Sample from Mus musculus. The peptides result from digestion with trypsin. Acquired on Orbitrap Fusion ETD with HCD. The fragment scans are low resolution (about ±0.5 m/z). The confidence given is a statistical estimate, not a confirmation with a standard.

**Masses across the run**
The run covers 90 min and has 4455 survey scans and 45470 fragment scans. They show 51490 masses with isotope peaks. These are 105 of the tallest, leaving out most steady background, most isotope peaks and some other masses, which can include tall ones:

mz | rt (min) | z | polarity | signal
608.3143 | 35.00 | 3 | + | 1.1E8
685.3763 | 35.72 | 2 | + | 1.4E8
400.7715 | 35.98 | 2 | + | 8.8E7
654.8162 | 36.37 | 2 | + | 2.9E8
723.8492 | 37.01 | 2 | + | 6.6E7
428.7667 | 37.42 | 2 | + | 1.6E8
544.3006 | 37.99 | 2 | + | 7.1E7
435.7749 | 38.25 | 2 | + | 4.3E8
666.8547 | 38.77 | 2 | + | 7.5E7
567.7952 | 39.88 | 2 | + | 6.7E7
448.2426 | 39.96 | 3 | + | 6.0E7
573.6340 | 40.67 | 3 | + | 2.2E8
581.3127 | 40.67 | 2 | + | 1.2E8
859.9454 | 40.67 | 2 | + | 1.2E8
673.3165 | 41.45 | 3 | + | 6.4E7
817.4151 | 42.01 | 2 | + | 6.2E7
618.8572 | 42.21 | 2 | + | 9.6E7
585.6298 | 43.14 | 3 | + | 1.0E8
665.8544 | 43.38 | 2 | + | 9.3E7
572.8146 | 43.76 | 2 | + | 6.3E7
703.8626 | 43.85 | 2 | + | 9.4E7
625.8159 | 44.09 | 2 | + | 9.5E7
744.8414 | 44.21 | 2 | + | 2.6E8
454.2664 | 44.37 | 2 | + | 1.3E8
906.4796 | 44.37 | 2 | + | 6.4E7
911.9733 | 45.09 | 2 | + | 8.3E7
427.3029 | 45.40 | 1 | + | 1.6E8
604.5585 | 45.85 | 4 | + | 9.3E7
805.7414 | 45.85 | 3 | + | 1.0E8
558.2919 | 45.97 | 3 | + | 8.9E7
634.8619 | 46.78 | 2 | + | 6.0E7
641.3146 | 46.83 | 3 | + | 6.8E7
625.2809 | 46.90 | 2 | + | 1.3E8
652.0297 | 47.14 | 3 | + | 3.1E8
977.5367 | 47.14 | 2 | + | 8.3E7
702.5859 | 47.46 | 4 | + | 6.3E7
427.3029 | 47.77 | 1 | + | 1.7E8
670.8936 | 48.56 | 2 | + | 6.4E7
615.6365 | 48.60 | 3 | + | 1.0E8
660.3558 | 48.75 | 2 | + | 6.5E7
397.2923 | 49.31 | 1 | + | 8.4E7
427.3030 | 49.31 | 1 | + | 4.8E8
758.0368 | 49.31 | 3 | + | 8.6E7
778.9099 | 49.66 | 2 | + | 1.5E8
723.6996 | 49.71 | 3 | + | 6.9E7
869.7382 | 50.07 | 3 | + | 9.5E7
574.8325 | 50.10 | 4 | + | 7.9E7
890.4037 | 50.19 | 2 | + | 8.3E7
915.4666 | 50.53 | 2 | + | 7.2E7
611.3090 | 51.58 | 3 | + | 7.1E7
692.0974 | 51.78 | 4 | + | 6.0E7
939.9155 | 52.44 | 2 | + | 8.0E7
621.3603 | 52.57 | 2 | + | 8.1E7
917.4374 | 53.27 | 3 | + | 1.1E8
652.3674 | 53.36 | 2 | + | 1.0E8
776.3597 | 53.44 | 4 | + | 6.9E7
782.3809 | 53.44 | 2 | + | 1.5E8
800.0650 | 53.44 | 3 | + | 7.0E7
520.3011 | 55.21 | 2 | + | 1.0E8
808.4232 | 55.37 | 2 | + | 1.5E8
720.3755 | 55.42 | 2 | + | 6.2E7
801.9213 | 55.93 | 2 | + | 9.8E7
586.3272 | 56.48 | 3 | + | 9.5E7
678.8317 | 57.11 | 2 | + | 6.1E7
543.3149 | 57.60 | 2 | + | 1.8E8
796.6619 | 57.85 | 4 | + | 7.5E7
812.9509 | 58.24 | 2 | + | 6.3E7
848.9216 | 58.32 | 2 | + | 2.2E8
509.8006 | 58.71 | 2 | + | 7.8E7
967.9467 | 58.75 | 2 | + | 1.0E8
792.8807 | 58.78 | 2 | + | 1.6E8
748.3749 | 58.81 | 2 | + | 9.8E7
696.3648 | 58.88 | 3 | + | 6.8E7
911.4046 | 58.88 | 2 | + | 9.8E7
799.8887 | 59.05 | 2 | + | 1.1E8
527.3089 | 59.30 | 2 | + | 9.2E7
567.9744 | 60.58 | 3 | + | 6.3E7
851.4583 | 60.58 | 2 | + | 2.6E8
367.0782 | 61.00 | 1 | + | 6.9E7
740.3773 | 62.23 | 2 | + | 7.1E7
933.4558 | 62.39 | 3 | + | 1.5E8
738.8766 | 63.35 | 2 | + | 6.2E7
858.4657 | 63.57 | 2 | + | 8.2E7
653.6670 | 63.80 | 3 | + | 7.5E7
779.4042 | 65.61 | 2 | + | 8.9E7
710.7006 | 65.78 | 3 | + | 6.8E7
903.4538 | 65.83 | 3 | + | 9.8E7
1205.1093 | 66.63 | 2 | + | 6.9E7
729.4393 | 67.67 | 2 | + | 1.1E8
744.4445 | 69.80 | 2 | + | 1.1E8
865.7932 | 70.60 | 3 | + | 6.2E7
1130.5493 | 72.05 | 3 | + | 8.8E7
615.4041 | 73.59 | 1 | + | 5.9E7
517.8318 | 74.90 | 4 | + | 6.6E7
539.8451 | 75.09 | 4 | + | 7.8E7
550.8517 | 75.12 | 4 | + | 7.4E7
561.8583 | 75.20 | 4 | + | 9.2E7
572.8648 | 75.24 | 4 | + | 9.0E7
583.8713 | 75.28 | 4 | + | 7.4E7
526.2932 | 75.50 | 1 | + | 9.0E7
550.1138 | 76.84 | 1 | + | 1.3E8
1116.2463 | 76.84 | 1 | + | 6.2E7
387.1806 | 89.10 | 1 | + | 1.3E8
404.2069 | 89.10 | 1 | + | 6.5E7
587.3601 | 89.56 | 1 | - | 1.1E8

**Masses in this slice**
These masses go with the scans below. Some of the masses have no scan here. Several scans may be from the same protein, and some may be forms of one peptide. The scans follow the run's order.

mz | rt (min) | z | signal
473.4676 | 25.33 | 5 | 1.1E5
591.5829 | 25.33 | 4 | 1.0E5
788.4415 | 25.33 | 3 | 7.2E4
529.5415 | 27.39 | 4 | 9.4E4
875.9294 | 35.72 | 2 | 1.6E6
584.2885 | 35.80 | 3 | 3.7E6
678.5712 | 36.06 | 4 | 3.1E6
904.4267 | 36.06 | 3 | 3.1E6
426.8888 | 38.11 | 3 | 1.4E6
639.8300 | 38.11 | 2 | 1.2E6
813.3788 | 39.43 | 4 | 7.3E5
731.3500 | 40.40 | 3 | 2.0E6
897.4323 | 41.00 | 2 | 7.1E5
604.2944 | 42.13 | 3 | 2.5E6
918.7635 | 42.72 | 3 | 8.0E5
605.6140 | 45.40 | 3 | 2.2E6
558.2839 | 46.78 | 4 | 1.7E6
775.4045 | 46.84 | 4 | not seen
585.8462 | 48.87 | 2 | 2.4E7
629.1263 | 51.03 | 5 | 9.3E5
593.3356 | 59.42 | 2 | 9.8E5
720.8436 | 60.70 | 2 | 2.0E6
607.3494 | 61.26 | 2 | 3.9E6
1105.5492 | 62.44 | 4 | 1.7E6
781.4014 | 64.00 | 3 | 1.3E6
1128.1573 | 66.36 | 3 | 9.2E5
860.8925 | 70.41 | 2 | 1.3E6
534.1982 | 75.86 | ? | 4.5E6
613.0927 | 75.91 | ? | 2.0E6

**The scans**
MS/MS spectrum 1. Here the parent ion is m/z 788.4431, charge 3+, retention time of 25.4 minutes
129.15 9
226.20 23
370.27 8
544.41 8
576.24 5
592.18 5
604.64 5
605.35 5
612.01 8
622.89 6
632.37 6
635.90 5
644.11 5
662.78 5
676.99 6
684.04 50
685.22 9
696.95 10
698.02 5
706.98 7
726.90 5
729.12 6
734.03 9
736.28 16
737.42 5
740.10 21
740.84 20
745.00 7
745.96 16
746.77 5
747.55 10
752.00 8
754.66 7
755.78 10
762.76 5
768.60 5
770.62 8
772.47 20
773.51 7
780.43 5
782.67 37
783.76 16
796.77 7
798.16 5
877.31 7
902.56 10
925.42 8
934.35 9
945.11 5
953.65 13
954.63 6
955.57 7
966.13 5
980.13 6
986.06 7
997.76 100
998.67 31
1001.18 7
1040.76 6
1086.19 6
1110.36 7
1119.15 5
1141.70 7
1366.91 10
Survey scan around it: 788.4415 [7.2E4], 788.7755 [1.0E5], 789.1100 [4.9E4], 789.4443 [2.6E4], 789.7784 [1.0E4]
Annotation: y5 at 544.41 | y9 at 953.65 | y10 at 1040.76 | y11 at 1141.70 | y13 at 1366.91 | y13^2 at 684.04 | y15^2 at 796.77 | y19^2 at 997.76 | y21^2 at 1110.36 | y21^3 at 740.84 | b4 at 370.27 | b8 at 772.47 | b12^2 at 612.01 | b15^2 at 754.66 | b16^2 at 798.16 | b22^3 at 740.10 | y1-18 at 129.15 | b14-18^2 at 696.95 | p-18^3 at 782.67 | b8 isotope at 773.51 | y9 isotope at 954.63
Proposed sequence: SGPKPFSAPKPQTSPSPKPATKK 99%
From: Adenylyl cyclase-associated protein 1 (Cap1, P40124)

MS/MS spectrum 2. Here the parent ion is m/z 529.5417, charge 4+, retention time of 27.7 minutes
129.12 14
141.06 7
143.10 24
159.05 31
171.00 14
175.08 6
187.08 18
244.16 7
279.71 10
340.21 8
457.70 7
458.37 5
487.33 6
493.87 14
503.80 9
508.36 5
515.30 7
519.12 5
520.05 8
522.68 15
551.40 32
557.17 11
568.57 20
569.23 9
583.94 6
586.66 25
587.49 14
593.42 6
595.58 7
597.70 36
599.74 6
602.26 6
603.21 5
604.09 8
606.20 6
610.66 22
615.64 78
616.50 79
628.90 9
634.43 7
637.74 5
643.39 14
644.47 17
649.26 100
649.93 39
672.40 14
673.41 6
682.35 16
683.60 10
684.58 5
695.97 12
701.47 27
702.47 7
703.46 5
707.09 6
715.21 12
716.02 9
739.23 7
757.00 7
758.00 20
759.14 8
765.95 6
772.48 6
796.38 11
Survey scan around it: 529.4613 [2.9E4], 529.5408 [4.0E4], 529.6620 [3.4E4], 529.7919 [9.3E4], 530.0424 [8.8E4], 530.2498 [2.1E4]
Annotation: y1 at 175.08 | y4 at 458.37 | y5 at 515.30 | y6 at 602.26 | y10^2 at 487.33 | y12^2 at 586.66 | y16^3 at 551.40 | y19^3 at 649.26 | y20^3 at 682.35 | b2 at 171.00 | b14^2 at 707.09 | a2 at 143.10
Proposed sequence: AVVPPARPRPTQAATSGGPER 85%

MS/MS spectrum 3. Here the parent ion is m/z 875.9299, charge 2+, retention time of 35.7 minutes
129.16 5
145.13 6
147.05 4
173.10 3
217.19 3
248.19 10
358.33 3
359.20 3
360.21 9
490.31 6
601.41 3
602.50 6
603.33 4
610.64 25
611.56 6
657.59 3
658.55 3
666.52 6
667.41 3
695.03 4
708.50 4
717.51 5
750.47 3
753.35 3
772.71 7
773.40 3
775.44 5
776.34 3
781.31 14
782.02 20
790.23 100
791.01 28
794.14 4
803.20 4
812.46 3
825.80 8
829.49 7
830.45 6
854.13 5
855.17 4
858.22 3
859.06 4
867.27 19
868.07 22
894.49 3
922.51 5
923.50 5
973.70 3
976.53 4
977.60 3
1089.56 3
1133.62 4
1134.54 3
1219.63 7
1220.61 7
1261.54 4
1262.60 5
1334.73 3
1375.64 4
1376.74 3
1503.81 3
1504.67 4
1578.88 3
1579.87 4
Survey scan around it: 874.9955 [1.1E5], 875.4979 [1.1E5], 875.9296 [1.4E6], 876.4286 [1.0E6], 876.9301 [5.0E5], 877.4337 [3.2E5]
Annotation: y1 at 147.05 | y2 at 248.19 | y4 at 490.31 | y7 at 829.49 | y8 at 976.53 | y10 at 1219.63 | y10^2 at 610.64 | y11 at 1334.73 | y13 at 1578.88 | y13^2 at 790.23 | y14^2 at 825.80 | b2 at 173.10 | b7 at 775.44 | b8 at 922.51 | b10 at 1133.62 | b11 at 1261.54 | b12 at 1375.64 | b13 at 1503.81 | y1-18 at 129.16 | y3-18 at 358.33 | y3-17 at 359.20 | y7-17 at 812.46 | a2 at 145.13 | a8 at 894.49 | y13-18^2 or y13-17^2 at 781.31 | p-18^2 at 867.27 | b7 isotope at 776.34 | y8 isotope at 977.60 | b10 isotope at 1134.54 | y10 isotope at 1220.61 | b12 isotope at 1376.74
Proposed sequence: TAPFDSRFPNQNQTK 99%
From: Cytochrome c oxidase subunit 6B1 (Cox6b1, P56391)

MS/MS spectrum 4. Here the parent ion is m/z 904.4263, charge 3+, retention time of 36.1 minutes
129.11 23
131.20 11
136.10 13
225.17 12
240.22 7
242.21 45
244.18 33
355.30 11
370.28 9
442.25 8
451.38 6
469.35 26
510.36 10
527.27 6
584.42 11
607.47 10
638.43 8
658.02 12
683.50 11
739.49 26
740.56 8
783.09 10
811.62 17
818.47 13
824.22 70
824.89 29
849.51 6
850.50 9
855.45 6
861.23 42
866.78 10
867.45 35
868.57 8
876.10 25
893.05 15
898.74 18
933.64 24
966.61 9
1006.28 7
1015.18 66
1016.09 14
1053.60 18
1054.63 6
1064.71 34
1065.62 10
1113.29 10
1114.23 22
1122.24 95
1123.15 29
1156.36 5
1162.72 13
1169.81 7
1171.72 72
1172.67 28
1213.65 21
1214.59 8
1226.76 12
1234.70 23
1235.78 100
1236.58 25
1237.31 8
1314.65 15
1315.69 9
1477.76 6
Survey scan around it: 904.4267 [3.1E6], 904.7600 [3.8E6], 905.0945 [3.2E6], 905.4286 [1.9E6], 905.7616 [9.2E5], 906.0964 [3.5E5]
Annotation: y2 at 244.18 | y4 at 510.36 | y5 at 638.43 | y7 at 867.45 | y8 at 966.61 | y9 at 1053.60 | y9^2 at 527.27 | y10 at 1213.65 | y10^2 at 607.47 | y11 at 1314.65 | y11^2 at 658.02 | y12 at 1477.76 | y13^2 at 783.09 | y14^2 at 811.62 | y15^2 at 876.10 | y16^2 at 933.64 | y17^2 at 1015.18 | y18^2 at 1064.71 | y19^2 at 1122.24 | y20^2 at 1171.72 | y21^2 at 1235.78 | y21^3 at 824.22 | b2 at 242.21 | b3 at 370.28 | b4 at 469.35 | b5 at 584.42 | b6 at 683.50 | b11 at 1234.70 | y1-18 at 129.11 | y3-18 at 355.30 | y7-18 at 849.51 | y7-17 at 850.50 | y20-18^2 at 1162.72 | y21-18^2 at 1226.76 | b2-17 at 225.17 | b4-18 at 451.38 | y6 or y12^2 at 739.49 | p-18^3 at 898.74 | imm(Y) at 136.10 | y7 isotope at 868.57 | y9 isotope at 1054.63 | y10 isotope at 1214.59 | y11 isotope at 1315.69
Proposed sequence: IQKVDVYDEGSYTC[+57.0215]SVQTQHEPK 99%
From: Limbic system-associated membrane protein (Lsamp, Q8BLK3)

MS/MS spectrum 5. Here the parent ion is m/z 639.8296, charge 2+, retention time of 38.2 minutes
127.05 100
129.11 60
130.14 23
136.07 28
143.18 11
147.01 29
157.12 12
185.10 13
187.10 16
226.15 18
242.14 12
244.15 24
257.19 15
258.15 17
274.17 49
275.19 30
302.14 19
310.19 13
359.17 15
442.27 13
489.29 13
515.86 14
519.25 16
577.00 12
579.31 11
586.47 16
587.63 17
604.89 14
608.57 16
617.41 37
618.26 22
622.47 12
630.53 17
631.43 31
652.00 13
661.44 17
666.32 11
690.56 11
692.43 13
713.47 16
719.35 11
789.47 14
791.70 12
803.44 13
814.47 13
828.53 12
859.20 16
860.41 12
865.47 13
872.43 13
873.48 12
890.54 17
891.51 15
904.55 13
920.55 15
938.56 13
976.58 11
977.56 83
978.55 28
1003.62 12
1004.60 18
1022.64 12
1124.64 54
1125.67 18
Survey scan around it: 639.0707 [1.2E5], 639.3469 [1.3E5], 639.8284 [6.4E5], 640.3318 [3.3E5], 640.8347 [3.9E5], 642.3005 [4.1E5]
Annotation: y1 at 147.01 | y6 at 661.44 | y8 at 920.55 | y9 at 977.56 | y9^2 at 489.29 | y10 at 1124.64 | b2 at 302.14 | b3 at 359.17 | b4 at 519.25 | b6 at 719.35 | b9 at 1004.60 | y1-18 at 129.11 | y2-18 at 257.19 | y2-17 at 258.15 | b7-18 at 814.47 | a1 at 127.05 | a2 at 274.17 | y9 isotope at 978.55 | y10 isotope at 1125.67
Proposed sequence: [+57.0215]-PFGC[+57.0215]VTLGDKK 85%
From: CaM kinase-like vesicle-associated protein (Camkv, Q3UHL1)

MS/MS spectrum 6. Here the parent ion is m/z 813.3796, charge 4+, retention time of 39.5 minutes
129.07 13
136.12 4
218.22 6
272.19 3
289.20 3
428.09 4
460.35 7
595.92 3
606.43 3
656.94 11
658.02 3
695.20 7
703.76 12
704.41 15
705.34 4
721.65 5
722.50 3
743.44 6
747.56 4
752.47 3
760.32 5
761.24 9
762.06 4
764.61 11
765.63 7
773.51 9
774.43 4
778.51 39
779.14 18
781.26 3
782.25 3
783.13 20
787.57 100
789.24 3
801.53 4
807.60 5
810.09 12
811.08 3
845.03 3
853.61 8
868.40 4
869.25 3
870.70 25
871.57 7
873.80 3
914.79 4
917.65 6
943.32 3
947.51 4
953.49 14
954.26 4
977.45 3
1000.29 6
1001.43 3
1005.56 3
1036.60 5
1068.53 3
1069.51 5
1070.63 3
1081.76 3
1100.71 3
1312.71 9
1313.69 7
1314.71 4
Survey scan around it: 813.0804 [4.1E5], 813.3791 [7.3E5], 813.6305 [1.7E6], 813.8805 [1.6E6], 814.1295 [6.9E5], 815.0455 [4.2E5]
Annotation: y2 at 218.22 | y7 at 868.40 | y9 at 1068.53 | y11 at 1312.71 | y11^2 at 656.94 | y13^2 at 764.61 | y15^2 at 870.70 | y20^3 at 783.13 | b2 at 289.20 | y1-18 at 129.07 | b2-17 at 272.19 | imm(Y) at 136.12 | y11 isotope at 1313.69
Proposed sequence: C[+57.0215]KLEEM[+57.0215]GFKDTDPDSKPFSLQETYEAK 15%; alternatively C[+57.0215]KLEEMGFKDTD[+57.0215]PDSKPFSLQETYEAK 10%; alternatively C[+57.0215]KLEEMGFKD[+57.0215]TDPDSKPFSLQETYEAK 10%
From: Septin-11 (Septin11, Q8C1B7) (or a close relative), if the peptide is right

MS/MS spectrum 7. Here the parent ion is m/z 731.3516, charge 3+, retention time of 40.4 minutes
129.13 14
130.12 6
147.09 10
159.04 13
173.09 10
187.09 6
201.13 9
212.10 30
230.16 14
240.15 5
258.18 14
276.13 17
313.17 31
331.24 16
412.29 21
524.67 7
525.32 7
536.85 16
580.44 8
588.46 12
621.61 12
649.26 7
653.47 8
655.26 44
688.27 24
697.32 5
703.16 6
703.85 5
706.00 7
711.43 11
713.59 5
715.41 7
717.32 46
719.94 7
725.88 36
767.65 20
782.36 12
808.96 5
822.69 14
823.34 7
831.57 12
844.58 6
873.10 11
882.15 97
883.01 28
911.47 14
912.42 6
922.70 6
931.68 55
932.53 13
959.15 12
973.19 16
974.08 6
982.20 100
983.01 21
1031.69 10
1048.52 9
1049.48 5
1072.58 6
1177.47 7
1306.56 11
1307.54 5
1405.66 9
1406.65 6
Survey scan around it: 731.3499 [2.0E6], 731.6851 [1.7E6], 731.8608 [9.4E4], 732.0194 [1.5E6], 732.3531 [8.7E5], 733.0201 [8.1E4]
Annotation: y1 at 147.09 | y2 at 276.13 | y5 at 653.47 | y6 at 782.36 | y7 at 911.47 | y8 at 1048.52 | y9 at 1177.47 | y10 at 1306.56 | y11 at 1405.66 | y12^2 at 767.65 | y13^2 at 831.57 | y14^2 at 882.15 | y14^3 at 588.46 | y15^2 at 931.68 | y15^3 at 621.61 | y16^2 at 982.20 | y16^3 at 655.26 | y17^2 at 1031.69 | y17^3 at 688.27 | b2 at 230.16 | b3 at 331.24 | b12^2 at 706.00 | b16^2 at 959.15 | y1-18 at 129.13 | y2-18 at 258.18 | y9-18^2 at 580.44 | y13-18^2 at 822.69 | y14-18^2 at 873.10 | y15-18^2 at 922.70 | y16-18^2 at 973.19 | b2-18 at 212.10 | b3-18 at 313.17 | b4-18 at 412.29 | y7 isotope at 912.42 | y8 isotope at 1049.48 | y10 isotope at 1307.54 | y11 isotope at 1406.65
Proposed sequence: [+43.0058]-SVTVTQKVEEHEETFEEK 85%
From: Neurofilament medium polypeptide (Nefm, P08553)

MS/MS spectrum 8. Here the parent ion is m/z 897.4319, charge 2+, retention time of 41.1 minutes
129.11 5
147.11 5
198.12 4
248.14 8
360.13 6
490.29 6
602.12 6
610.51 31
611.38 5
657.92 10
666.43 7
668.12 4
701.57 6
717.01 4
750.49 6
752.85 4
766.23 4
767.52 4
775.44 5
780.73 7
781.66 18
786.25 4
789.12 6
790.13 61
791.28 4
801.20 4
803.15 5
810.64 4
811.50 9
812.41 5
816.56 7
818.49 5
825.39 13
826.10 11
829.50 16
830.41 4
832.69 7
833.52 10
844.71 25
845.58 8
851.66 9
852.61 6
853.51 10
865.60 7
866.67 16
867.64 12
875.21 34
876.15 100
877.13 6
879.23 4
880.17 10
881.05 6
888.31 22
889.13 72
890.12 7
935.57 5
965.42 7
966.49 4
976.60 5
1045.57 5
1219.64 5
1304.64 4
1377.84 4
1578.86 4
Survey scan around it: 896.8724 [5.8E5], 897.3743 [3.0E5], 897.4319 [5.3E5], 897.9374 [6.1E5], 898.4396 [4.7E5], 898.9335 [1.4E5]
Against scan 3, this peptide measures about 43.00 Da heavier. The peaks in common include scan 3's y4, y7, y8, y10, y10^2, y13, y13^2 and y14^2. Moved by the same mass: that scan's b7 to 818.49, b8 to 965.42, b11 to 1304.64.
Annotation: y1 at 147.11 | y2 at 248.14 | y4 at 490.29 | y7 at 829.50 | y8 at 976.60 | y10 at 1219.64 | y10^2 at 610.51 | y13 at 1578.86 | y13^2 at 790.13 | y14^2 at 825.39 | b7 at 818.49 | b8 at 965.42 | b11 at 1304.64 | y1-18 at 129.11 | y7-18 at 811.50 | b2-18 at 198.12 | b7-17 at 801.20 | b9-17 at 1045.57 | p-18^2 at 888.31 | y7 isotope at 830.41 | b8 isotope at 966.49
Proposed sequence: [+43.0058]-TAPFDSRFPNQNQTK 90%
From: Cytochrome c oxidase subunit 6B1 (Cox6b1, P56391)

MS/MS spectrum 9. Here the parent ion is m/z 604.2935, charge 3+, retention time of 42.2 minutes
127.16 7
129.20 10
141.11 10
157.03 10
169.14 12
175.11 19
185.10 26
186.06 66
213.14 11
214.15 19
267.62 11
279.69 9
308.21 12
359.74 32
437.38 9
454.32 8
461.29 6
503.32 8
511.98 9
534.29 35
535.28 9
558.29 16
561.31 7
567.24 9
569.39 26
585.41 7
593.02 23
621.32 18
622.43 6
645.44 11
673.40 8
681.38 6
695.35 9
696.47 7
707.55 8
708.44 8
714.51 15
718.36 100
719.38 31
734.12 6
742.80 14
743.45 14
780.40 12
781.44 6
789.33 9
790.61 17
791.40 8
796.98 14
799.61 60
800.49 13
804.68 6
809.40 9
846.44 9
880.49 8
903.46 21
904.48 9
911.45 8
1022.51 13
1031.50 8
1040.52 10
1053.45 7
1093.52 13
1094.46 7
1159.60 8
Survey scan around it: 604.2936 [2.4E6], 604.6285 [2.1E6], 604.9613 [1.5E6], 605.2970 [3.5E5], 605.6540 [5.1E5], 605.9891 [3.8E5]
Annotation: y1 at 175.11 | y4 at 534.29 | y4^2 at 267.62 | y5 at 621.32 | y6 at 718.36 | y6^2 at 359.74 | y7 at 789.33 | y8 at 846.44 | y9 at 903.46 | y10 at 1031.50 | y11 at 1159.60 | y13^2 at 714.51 | y14^2 at 742.80 | y15^2 at 799.61 | b2 at 214.15 | b7 at 780.40 | b10 at 1022.51 | b10^2 at 511.98 | b11 at 1093.52 | y1-18 at 157.03 | a2 at 186.06 | y4 isotope at 535.28 | y5 isotope at 622.43 | y6 isotope at 719.38 | b7 isotope at 781.44 | y9 isotope at 904.48 | b11 isotope at 1094.46
Proposed sequence: NVLGHMQQGGAPSPFDR 99%
From: ATP-dependent 6-phosphofructokinase, platelet type (Pfkp, Q9WUA3)

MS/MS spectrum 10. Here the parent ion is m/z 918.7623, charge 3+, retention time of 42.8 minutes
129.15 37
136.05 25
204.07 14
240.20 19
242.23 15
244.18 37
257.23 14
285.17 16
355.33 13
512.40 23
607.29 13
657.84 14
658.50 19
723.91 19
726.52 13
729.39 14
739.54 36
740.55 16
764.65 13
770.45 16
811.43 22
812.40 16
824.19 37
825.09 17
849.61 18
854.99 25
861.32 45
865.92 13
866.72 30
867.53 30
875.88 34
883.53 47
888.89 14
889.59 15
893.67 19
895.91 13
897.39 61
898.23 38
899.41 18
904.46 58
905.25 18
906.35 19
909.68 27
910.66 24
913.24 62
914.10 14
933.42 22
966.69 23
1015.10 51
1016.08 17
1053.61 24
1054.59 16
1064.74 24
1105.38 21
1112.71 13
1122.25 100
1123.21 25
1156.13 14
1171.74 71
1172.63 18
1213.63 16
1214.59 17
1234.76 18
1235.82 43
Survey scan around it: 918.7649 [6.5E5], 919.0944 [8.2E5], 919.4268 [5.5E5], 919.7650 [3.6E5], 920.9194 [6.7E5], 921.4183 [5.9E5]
Compared with scan 4, the neutral mass is about 43.01 Da heavier. Shared peaks include that scan's y15^2, y16^2, y17^2, y18^2, y19^2, y20^2, y21^2 and y21^3. Shifted by that mass: that scan's b2 to 285.17, b4 to 512.40, b6 to 726.52.
Annotation: y2 at 244.18 | y7 at 867.53 | y8 at 966.69 | y9 at 1053.61 | y10 at 1213.63 | y11^2 at 657.84 | y14^2 at 811.43 | y15^2 at 875.88 | y16^2 at 933.42 | y17^2 at 1015.10 | y18^2 at 1064.74 | y19^2 at 1122.25 | y20^2 at 1171.74 | y21^2 at 1235.82 | y21^3 at 824.19 | b2 at 285.17 | b4 at 512.40 | b6 at 726.52 | b7 at 889.59 | a2 at 257.23 | a1 or y1-18 at 129.15 | y12^2 or y6 at 739.54 | imm(Y) at 136.05 | y9 isotope at 1054.59
Proposed sequence: [+43.0058]-IQKVDVYDEGSYTC[+57.0215]SVQTQHEPK 70%
From: Limbic system-associated membrane protein (Lsamp, Q8BLK3), if the peptide is right

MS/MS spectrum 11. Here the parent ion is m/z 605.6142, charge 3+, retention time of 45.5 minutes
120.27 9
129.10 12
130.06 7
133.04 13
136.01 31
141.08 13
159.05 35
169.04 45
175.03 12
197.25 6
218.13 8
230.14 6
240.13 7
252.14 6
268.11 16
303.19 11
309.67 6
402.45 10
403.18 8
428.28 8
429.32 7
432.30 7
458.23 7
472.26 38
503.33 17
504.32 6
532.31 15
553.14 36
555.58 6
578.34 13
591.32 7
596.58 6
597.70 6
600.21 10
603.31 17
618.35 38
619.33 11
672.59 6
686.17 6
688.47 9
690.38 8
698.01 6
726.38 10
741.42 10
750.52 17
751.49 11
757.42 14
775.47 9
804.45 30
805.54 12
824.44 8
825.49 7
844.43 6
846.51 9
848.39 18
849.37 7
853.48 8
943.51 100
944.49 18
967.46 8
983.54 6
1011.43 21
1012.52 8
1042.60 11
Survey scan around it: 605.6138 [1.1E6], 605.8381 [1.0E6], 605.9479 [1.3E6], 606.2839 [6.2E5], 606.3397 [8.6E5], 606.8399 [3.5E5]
Annotation: y1 at 175.03 | y2 at 303.19 | y3 at 432.30 | y4 at 503.33 | y4^2 at 252.14 | y5 at 618.35 | y5^2 at 309.67 | y6 at 804.45 | y6^2 at 403.18 | y7 at 967.46 | y12^3 at 553.14 | b3 at 428.28 | b5 at 688.47 | b6 at 848.39 | b7 at 1011.43 | imm(Y) at 136.01 | y4 isotope at 504.32 | y5 isotope at 619.33 | y6 isotope at 805.54 | b6 isotope at 849.37 | b7 isotope at 1012.52
Proposed sequence: [+43.0058]-DIRPYC[+57.0215]YWDAEKR 80%
From: Aspartate aminotransferase, cytoplasmic (Got1, P05201), if the peptide is right

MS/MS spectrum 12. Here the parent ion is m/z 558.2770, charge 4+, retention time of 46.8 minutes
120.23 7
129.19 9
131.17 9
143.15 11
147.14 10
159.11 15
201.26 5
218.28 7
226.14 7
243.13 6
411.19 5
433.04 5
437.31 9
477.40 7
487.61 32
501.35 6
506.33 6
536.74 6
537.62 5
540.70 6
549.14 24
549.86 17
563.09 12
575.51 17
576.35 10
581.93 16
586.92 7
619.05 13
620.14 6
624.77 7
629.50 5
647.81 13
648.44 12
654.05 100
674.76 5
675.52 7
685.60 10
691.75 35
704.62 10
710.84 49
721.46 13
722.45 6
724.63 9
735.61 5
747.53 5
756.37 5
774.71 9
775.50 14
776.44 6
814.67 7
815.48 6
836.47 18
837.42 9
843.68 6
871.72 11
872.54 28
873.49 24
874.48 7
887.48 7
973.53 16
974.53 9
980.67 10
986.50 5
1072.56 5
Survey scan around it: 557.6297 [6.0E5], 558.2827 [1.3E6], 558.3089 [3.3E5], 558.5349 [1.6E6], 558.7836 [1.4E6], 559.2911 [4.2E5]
Annotation: y8^2 at 437.31 | y12^2 at 629.50 | y15^3 at 549.14 | y18^2 at 986.50 | b8 at 973.53 | b8^2 at 487.61 | b9 at 1072.56 | b9^2 at 536.74 | y3-17 at 411.19 | b8 isotope at 974.53
Proposed sequence: EEEPTHHLVLTASDGGEPRR 90%
From: MKIAA0327 protein (Pcdhga8, Q5DTQ9)

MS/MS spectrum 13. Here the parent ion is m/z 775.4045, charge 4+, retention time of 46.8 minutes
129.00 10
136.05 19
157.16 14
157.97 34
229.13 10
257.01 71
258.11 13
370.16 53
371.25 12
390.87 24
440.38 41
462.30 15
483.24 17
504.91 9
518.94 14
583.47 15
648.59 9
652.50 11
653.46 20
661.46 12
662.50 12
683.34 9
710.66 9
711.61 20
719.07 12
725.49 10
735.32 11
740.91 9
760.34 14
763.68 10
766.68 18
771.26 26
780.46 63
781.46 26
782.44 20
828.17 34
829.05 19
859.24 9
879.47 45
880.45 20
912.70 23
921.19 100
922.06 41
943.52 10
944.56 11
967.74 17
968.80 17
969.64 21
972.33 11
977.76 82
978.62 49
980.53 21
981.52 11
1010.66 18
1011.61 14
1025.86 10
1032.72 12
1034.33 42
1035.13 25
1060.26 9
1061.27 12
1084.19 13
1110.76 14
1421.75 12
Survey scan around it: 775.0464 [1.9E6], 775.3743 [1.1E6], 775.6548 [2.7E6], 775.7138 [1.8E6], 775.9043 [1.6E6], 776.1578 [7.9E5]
Annotation: y6 at 725.49 | y8 at 879.47 | y8^2 at 440.38 | y9 at 980.53 | y13 at 1421.75 | y13^2 at 711.61 | y18^2 at 967.74 | y21^3 at 780.46 | y25^3 at 943.52 | y26^3 at 972.33 | b6 at 661.46 | b7 at 760.34 | b8^2 at 462.30 | b9^2 at 518.94 | b10^2 at 583.47 | b12^2 at 662.50 | b13^2 at 719.07 | b18^2 at 1010.66 | b19^2 at 1060.26 | b20^2 at 1110.76 | b20^3 at 740.91 | a2 at 157.16 | b14-18^2 or y14-18^2 at 766.68 | p-18^4 at 771.26 | imm(Y) at 136.05 | y8 isotope at 880.45 | y9 isotope at 981.52
Proposed sequence: ALSDHHVYLEGTLLKPNMVTPGHAC[+57.0215]PIK 99%
From: Fructose-bisphosphate aldolase C (Aldoc, P05063)

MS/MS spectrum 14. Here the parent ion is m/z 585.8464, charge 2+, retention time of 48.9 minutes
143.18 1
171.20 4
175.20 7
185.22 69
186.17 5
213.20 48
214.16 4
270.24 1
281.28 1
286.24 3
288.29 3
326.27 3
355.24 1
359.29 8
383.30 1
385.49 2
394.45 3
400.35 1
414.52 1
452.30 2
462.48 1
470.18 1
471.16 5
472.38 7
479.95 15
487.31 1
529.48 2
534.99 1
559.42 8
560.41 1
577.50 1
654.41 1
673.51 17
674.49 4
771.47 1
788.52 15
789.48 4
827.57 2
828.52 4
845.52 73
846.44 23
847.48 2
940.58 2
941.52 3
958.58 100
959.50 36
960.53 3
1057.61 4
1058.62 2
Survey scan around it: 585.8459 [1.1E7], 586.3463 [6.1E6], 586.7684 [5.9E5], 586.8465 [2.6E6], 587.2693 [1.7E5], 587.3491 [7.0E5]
Annotation: y1 at 175.20 | y2 at 288.29 | y3 at 359.29 | y4 at 472.38 | y5 at 559.42 | y6 at 673.51 | y7 at 788.52 | y8 at 845.52 | y9 at 958.58 | y9^2 at 479.95 | y10 at 1057.61 | b2 at 213.20 | b3 at 326.27 | y8-17 at 828.52 | y9-17 at 941.52 | a2 at 185.22 | y5 isotope at 560.41 | y6 isotope at 674.49 | y7 isotope at 789.48 | y8 isotope at 846.44 | y9 isotope at 959.50 | y10 isotope at 1058.62
Proposed sequence: LVLGDNSLAIR 99%
From: Aspartate aminotransferase, cytoplasmic (Got1, P05201)

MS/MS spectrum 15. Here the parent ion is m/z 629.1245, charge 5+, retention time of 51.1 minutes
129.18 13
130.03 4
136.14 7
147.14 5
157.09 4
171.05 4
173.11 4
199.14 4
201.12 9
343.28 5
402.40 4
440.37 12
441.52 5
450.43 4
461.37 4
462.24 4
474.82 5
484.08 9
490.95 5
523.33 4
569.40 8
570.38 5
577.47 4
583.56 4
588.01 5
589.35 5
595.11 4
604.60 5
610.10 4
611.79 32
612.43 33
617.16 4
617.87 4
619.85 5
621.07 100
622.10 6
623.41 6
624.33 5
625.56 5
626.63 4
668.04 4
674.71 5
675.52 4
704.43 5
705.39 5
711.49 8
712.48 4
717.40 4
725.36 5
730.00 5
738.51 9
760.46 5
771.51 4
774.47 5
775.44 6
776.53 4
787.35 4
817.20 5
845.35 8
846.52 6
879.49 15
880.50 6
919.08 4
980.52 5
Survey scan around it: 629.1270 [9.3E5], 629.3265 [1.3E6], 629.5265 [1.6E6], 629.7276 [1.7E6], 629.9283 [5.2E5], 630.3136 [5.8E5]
Annotation: none
Proposed sequence: unassigned

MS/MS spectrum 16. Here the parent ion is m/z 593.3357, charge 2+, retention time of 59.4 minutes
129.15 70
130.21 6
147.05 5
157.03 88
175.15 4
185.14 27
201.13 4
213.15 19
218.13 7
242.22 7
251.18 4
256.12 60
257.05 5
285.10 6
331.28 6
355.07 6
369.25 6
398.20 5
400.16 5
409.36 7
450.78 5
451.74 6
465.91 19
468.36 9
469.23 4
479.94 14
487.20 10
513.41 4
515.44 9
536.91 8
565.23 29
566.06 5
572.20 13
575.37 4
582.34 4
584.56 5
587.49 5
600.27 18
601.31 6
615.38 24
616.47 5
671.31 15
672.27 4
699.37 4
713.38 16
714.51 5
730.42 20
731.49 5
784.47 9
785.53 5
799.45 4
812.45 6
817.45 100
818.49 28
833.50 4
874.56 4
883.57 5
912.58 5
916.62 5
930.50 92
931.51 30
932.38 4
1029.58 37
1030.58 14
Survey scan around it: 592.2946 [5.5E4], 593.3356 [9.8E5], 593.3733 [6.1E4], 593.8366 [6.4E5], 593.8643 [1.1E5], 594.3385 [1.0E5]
Annotation: y1 at 147.05 | y2 at 218.13 | y3 at 331.28 | y4 at 468.36 | y5 at 615.38 | y6 at 730.42 | y7 at 817.45 | y7^2 at 409.36 | y8 at 930.50 | y8^2 at 465.91 | y9 at 1029.58 | y9^2 at 515.44 | b1 at 157.03 | b2 at 256.12 | b3 at 369.25 | y2-17 at 201.13 | y6-17 at 713.38 | y7-18 at 799.45 | y8-18 at 912.58 | a1 at 129.15 | y5 isotope at 616.47 | y6-17 isotope at 714.51 | y6 isotope at 731.49 | y7 isotope at 818.49 | y8 isotope at 931.51 | y9 isotope at 1030.58
Proposed sequence: [+43.0058]-IVISDFHLAK 85%
From: CaM kinase-like vesicle-associated protein (Camkv, Q3UHL1)

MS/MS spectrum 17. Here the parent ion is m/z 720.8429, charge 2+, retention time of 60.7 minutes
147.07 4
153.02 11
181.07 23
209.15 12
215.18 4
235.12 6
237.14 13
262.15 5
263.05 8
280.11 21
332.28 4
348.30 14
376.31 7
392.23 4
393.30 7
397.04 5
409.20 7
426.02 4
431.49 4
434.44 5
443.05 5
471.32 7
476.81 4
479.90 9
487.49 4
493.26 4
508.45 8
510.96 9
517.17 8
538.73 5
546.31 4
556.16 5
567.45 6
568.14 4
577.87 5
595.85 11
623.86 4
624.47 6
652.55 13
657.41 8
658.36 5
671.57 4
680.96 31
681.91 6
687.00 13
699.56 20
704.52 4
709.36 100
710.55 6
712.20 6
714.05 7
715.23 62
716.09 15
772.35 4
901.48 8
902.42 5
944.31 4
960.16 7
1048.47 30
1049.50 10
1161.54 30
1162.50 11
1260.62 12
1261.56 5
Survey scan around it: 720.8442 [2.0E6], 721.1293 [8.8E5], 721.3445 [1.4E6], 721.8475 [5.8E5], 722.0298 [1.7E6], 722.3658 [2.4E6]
Annotation: y1 at 147.07 | y3 at 409.20 | y4 at 556.16 | y5 at 657.41 | y6 at 772.35 | y7 at 901.48 | y8 at 1048.47 | y9 at 1161.54 | y10 at 1260.62 | b1 at 181.07 | b2 at 280.11 | b3 at 393.30 | y3-17 at 392.23 | a1 at 153.02 | y7 isotope at 902.42 | y8 isotope at 1049.50 | y9 isotope at 1162.50 | y10 isotope at 1261.56
Proposed sequence: [+43.0058]-HVLFEDTFFDK 90%
From: Synaptic vesicle glycoprotein 2B (Sv2b, Q8BG39)

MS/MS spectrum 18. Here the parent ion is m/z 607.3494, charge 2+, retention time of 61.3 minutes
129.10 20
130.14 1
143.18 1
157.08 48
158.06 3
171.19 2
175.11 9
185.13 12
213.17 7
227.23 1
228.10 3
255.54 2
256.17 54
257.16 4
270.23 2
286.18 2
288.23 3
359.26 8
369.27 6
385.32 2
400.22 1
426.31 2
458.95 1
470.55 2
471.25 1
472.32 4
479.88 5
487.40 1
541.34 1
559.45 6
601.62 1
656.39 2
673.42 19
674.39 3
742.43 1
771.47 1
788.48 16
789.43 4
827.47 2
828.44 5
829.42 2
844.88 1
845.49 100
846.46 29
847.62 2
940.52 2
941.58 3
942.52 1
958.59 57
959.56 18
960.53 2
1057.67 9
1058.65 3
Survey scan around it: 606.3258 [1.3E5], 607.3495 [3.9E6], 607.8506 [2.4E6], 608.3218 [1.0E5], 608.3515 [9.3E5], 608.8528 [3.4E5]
Relative to scan 14, this peptide measures about 43.01 Da heavier. Recurring here: that scan's y4, y5, y6, y7, y8, y9, y9^2 and y10. Moved by the same mass: that scan's b2 to 256.17, b3 to 369.27.
Annotation: y1 at 175.11 | y2 at 288.23 | y3 at 359.26 | y4 at 472.32 | y5 at 559.45 | y6 at 673.42 | y7 at 788.48 | y8 at 845.49 | y9 at 958.59 | y9^2 at 479.88 | y10 at 1057.67 | b1 at 157.08 | b2 at 256.17 | b3 at 369.27 | b7 at 742.43 | y8-17 at 828.44 | y9-17 at 941.58 | a1 at 129.10 | a2 at 228.10 | y6 isotope at 674.39 | y7 isotope at 789.43 | y8-17 isotope at 829.42 | y8 isotope at 846.46 | y9-17 isotope at 942.52 | y9 isotope at 959.56 | y10 isotope at 1058.65
Proposed sequence: [+43.0058]-LVLGDNSLAIR 85%
From: Aspartate aminotransferase, cytoplasmic (Got1, P05201)

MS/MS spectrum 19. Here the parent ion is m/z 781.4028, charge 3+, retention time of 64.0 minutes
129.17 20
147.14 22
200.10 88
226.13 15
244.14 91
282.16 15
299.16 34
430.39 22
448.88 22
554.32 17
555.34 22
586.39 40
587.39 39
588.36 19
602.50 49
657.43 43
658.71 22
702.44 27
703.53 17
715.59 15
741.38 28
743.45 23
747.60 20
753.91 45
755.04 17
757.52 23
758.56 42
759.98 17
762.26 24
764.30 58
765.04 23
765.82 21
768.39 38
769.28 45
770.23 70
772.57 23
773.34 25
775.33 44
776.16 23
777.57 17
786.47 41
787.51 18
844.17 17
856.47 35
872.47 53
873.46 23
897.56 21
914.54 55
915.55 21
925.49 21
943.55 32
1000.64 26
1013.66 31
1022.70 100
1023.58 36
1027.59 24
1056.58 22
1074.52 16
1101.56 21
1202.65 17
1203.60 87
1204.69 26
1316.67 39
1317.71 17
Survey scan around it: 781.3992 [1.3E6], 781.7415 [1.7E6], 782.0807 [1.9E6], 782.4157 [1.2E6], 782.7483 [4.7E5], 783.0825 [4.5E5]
Annotation: y6 at 702.44 | y8 at 872.47 | y9 at 1000.64 | y10 at 1101.56 | y11 at 1202.65 | y20^2 at 1022.70 | b2 at 200.10 | b3 at 299.16 | b16^2 at 764.30 | p-18^3 at 775.33 | y8 isotope at 873.46
Proposed sequence: [+43.0058]-GVVPLAGTDGETTTQGLDGLLER 35%
From: Fructose-bisphosphate aldolase C (Aldoc, P05063), if the peptide is right

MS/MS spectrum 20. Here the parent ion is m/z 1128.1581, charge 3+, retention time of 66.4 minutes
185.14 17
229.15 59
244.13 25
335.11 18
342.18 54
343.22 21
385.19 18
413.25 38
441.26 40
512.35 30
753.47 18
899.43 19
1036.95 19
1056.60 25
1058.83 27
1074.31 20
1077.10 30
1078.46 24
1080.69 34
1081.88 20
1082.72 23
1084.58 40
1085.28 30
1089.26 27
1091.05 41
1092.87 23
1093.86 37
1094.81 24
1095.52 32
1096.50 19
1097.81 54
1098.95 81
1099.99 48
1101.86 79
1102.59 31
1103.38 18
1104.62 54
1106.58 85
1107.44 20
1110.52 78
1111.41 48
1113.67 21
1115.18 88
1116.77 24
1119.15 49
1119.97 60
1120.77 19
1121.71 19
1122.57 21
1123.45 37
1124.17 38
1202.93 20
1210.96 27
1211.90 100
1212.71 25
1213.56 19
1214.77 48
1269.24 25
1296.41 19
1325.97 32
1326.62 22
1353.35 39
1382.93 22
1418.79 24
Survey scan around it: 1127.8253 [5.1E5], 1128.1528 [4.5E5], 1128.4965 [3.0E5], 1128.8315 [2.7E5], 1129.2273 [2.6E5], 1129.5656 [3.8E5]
Annotation: y2 at 335.11 | y6 at 753.47 | y7^2 at 441.26 | y17^2 at 1056.60 | y21^2 at 1296.41 | b2 at 244.13 | b12 at 1418.79 | b18^2 at 1093.86 | p-18^3 at 1122.57
Proposed sequence: NESC[+57.0215]SVNYTTDFIYQ[+0.9840]LYSEEGKGVFDC[+57.0215]R 40%; alternatively NESC[+57.0215]SVN[+0.9840]YTTDFIYQLYSEEGKGVFDC[+57.0215]R 15%
From: ATP-dependent 6-phosphofructokinase, platelet type (Pfkp, Q9WUA3), if the peptide is right

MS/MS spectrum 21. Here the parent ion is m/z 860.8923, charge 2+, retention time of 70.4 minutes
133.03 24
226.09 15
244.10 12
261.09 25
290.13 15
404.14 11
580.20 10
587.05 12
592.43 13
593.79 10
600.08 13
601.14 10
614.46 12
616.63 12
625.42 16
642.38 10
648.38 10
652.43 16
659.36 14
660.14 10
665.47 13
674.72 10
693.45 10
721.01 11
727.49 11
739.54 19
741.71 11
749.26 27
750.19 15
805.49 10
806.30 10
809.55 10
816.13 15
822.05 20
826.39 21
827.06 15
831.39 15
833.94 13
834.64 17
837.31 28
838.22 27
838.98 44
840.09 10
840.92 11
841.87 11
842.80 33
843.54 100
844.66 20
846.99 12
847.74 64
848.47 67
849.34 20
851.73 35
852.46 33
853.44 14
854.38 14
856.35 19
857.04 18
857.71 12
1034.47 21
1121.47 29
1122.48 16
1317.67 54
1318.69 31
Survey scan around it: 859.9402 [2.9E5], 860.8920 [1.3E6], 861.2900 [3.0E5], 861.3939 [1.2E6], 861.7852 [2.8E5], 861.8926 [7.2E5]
Annotation: y2 at 290.13 | y6 at 749.26 | y7 at 848.47 | y8 at 1034.47 | y9 at 1121.47 | y11 at 1317.67 | y12^2 at 739.54 | b2 at 244.10 | b3 at 404.14 | y7-17 at 831.39 | b2-18 at 226.09 | a6 or y11^2 at 659.36 | p-18^2 at 851.73 | y6 isotope at 750.19 | y7 isotope at 849.34 | y9 isotope at 1122.48 | y11 isotope at 1318.69
Proposed sequence: [+43.0058]-SLC[+57.0215]PVSWVSAWDDR 85%
From: Cytochrome c oxidase subunit 6B1 (Cox6b1, P56391)

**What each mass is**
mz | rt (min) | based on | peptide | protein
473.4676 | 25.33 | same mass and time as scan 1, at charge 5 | SGPKPFSAPKPQTSPSPKPATKK | Cap1
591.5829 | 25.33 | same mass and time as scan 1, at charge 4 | SGPKPFSAPKPQTSPSPKPATKK | Cap1
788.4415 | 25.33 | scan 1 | SGPKPFSAPKPQTSPSPKPATKK | Cap1
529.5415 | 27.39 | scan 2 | AVVPPARPRPTQAATSGGPER | -
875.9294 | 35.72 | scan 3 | TAPFDSRFPNQNQTK | Cox6b1
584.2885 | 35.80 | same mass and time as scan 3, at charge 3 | TAPFDSRFPNQNQTK | Cox6b1
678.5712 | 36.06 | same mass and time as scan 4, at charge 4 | IQKVDVYDEGSYTC[+57.0215]SVQTQHEPK | Lsamp
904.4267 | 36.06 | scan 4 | IQKVDVYDEGSYTC[+57.0215]SVQTQHEPK | Lsamp
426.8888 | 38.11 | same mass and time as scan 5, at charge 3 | [+57.0215]-PFGC[+57.0215]VTLGDKK | Camkv
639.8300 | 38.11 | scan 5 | [+57.0215]-PFGC[+57.0215]VTLGDKK | Camkv
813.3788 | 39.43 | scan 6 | C[+57.0215]KLEEM[+57.0215]GFKDTDPDSKPFSLQETYEAK (only a guess) | Septin11 (or a close relative), if the peptide is right
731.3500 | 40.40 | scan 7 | [+43.0058]-SVTVTQKVEEHEETFEEK | Nefm
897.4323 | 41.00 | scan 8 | [+43.0058]-TAPFDSRFPNQNQTK | Cox6b1
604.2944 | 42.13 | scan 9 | NVLGHMQQGGAPSPFDR | Pfkp
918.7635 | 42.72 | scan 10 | [+43.0058]-IQKVDVYDEGSYTC[+57.0215]SVQTQHEPK (uncertain) | Lsamp, if the peptide is right
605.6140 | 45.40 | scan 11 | [+43.0058]-DIRPYC[+57.0215]YWDAEKR (uncertain) | Got1, if the peptide is right
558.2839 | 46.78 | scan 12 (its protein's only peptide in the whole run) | EEEPTHHLVLTASDGGEPRR | Pcdhga8 (rests on one peptide)
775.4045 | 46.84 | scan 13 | ALSDHHVYLEGTLLKPNMVTPGHAC[+57.0215]PIK | Aldoc
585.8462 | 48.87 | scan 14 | LVLGDNSLAIR | Got1
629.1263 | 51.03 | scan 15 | not assigned | -
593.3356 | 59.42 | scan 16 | [+43.0058]-IVISDFHLAK | Camkv
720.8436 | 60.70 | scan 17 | [+43.0058]-HVLFEDTFFDK | Sv2b
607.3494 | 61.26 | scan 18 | [+43.0058]-LVLGDNSLAIR | Got1
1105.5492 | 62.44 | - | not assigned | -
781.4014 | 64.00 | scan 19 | [+43.0058]-GVVPLAGTDGETTTQGLDGLLER (only a guess) | Aldoc, if the peptide is right
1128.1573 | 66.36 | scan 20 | NESC[+57.0215]SVNYTTDFIYQ[+0.9840]LYSEEGKGVFDC[+57.0215]R (only a guess) | Pfkp, if the peptide is right
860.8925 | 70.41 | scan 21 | [+43.0058]-SLC[+57.0215]PVSWVSAWDDR | Cox6b1
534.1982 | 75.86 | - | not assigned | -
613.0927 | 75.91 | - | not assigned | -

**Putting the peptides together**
- Scans 3, 8 and 21: 2 peptides of Cytochrome c oxidase subunit 6B1 (Cox6b1, P56391). These scans cover residues 14-28 and 63-76 of its 86 residues.
- Scans 5 and 16: 2 peptides of CaM kinase-like vesicle-associated protein (Camkv, Q3UHL1). These scans cover residues 2-12 and 162-171 of its 512 residues.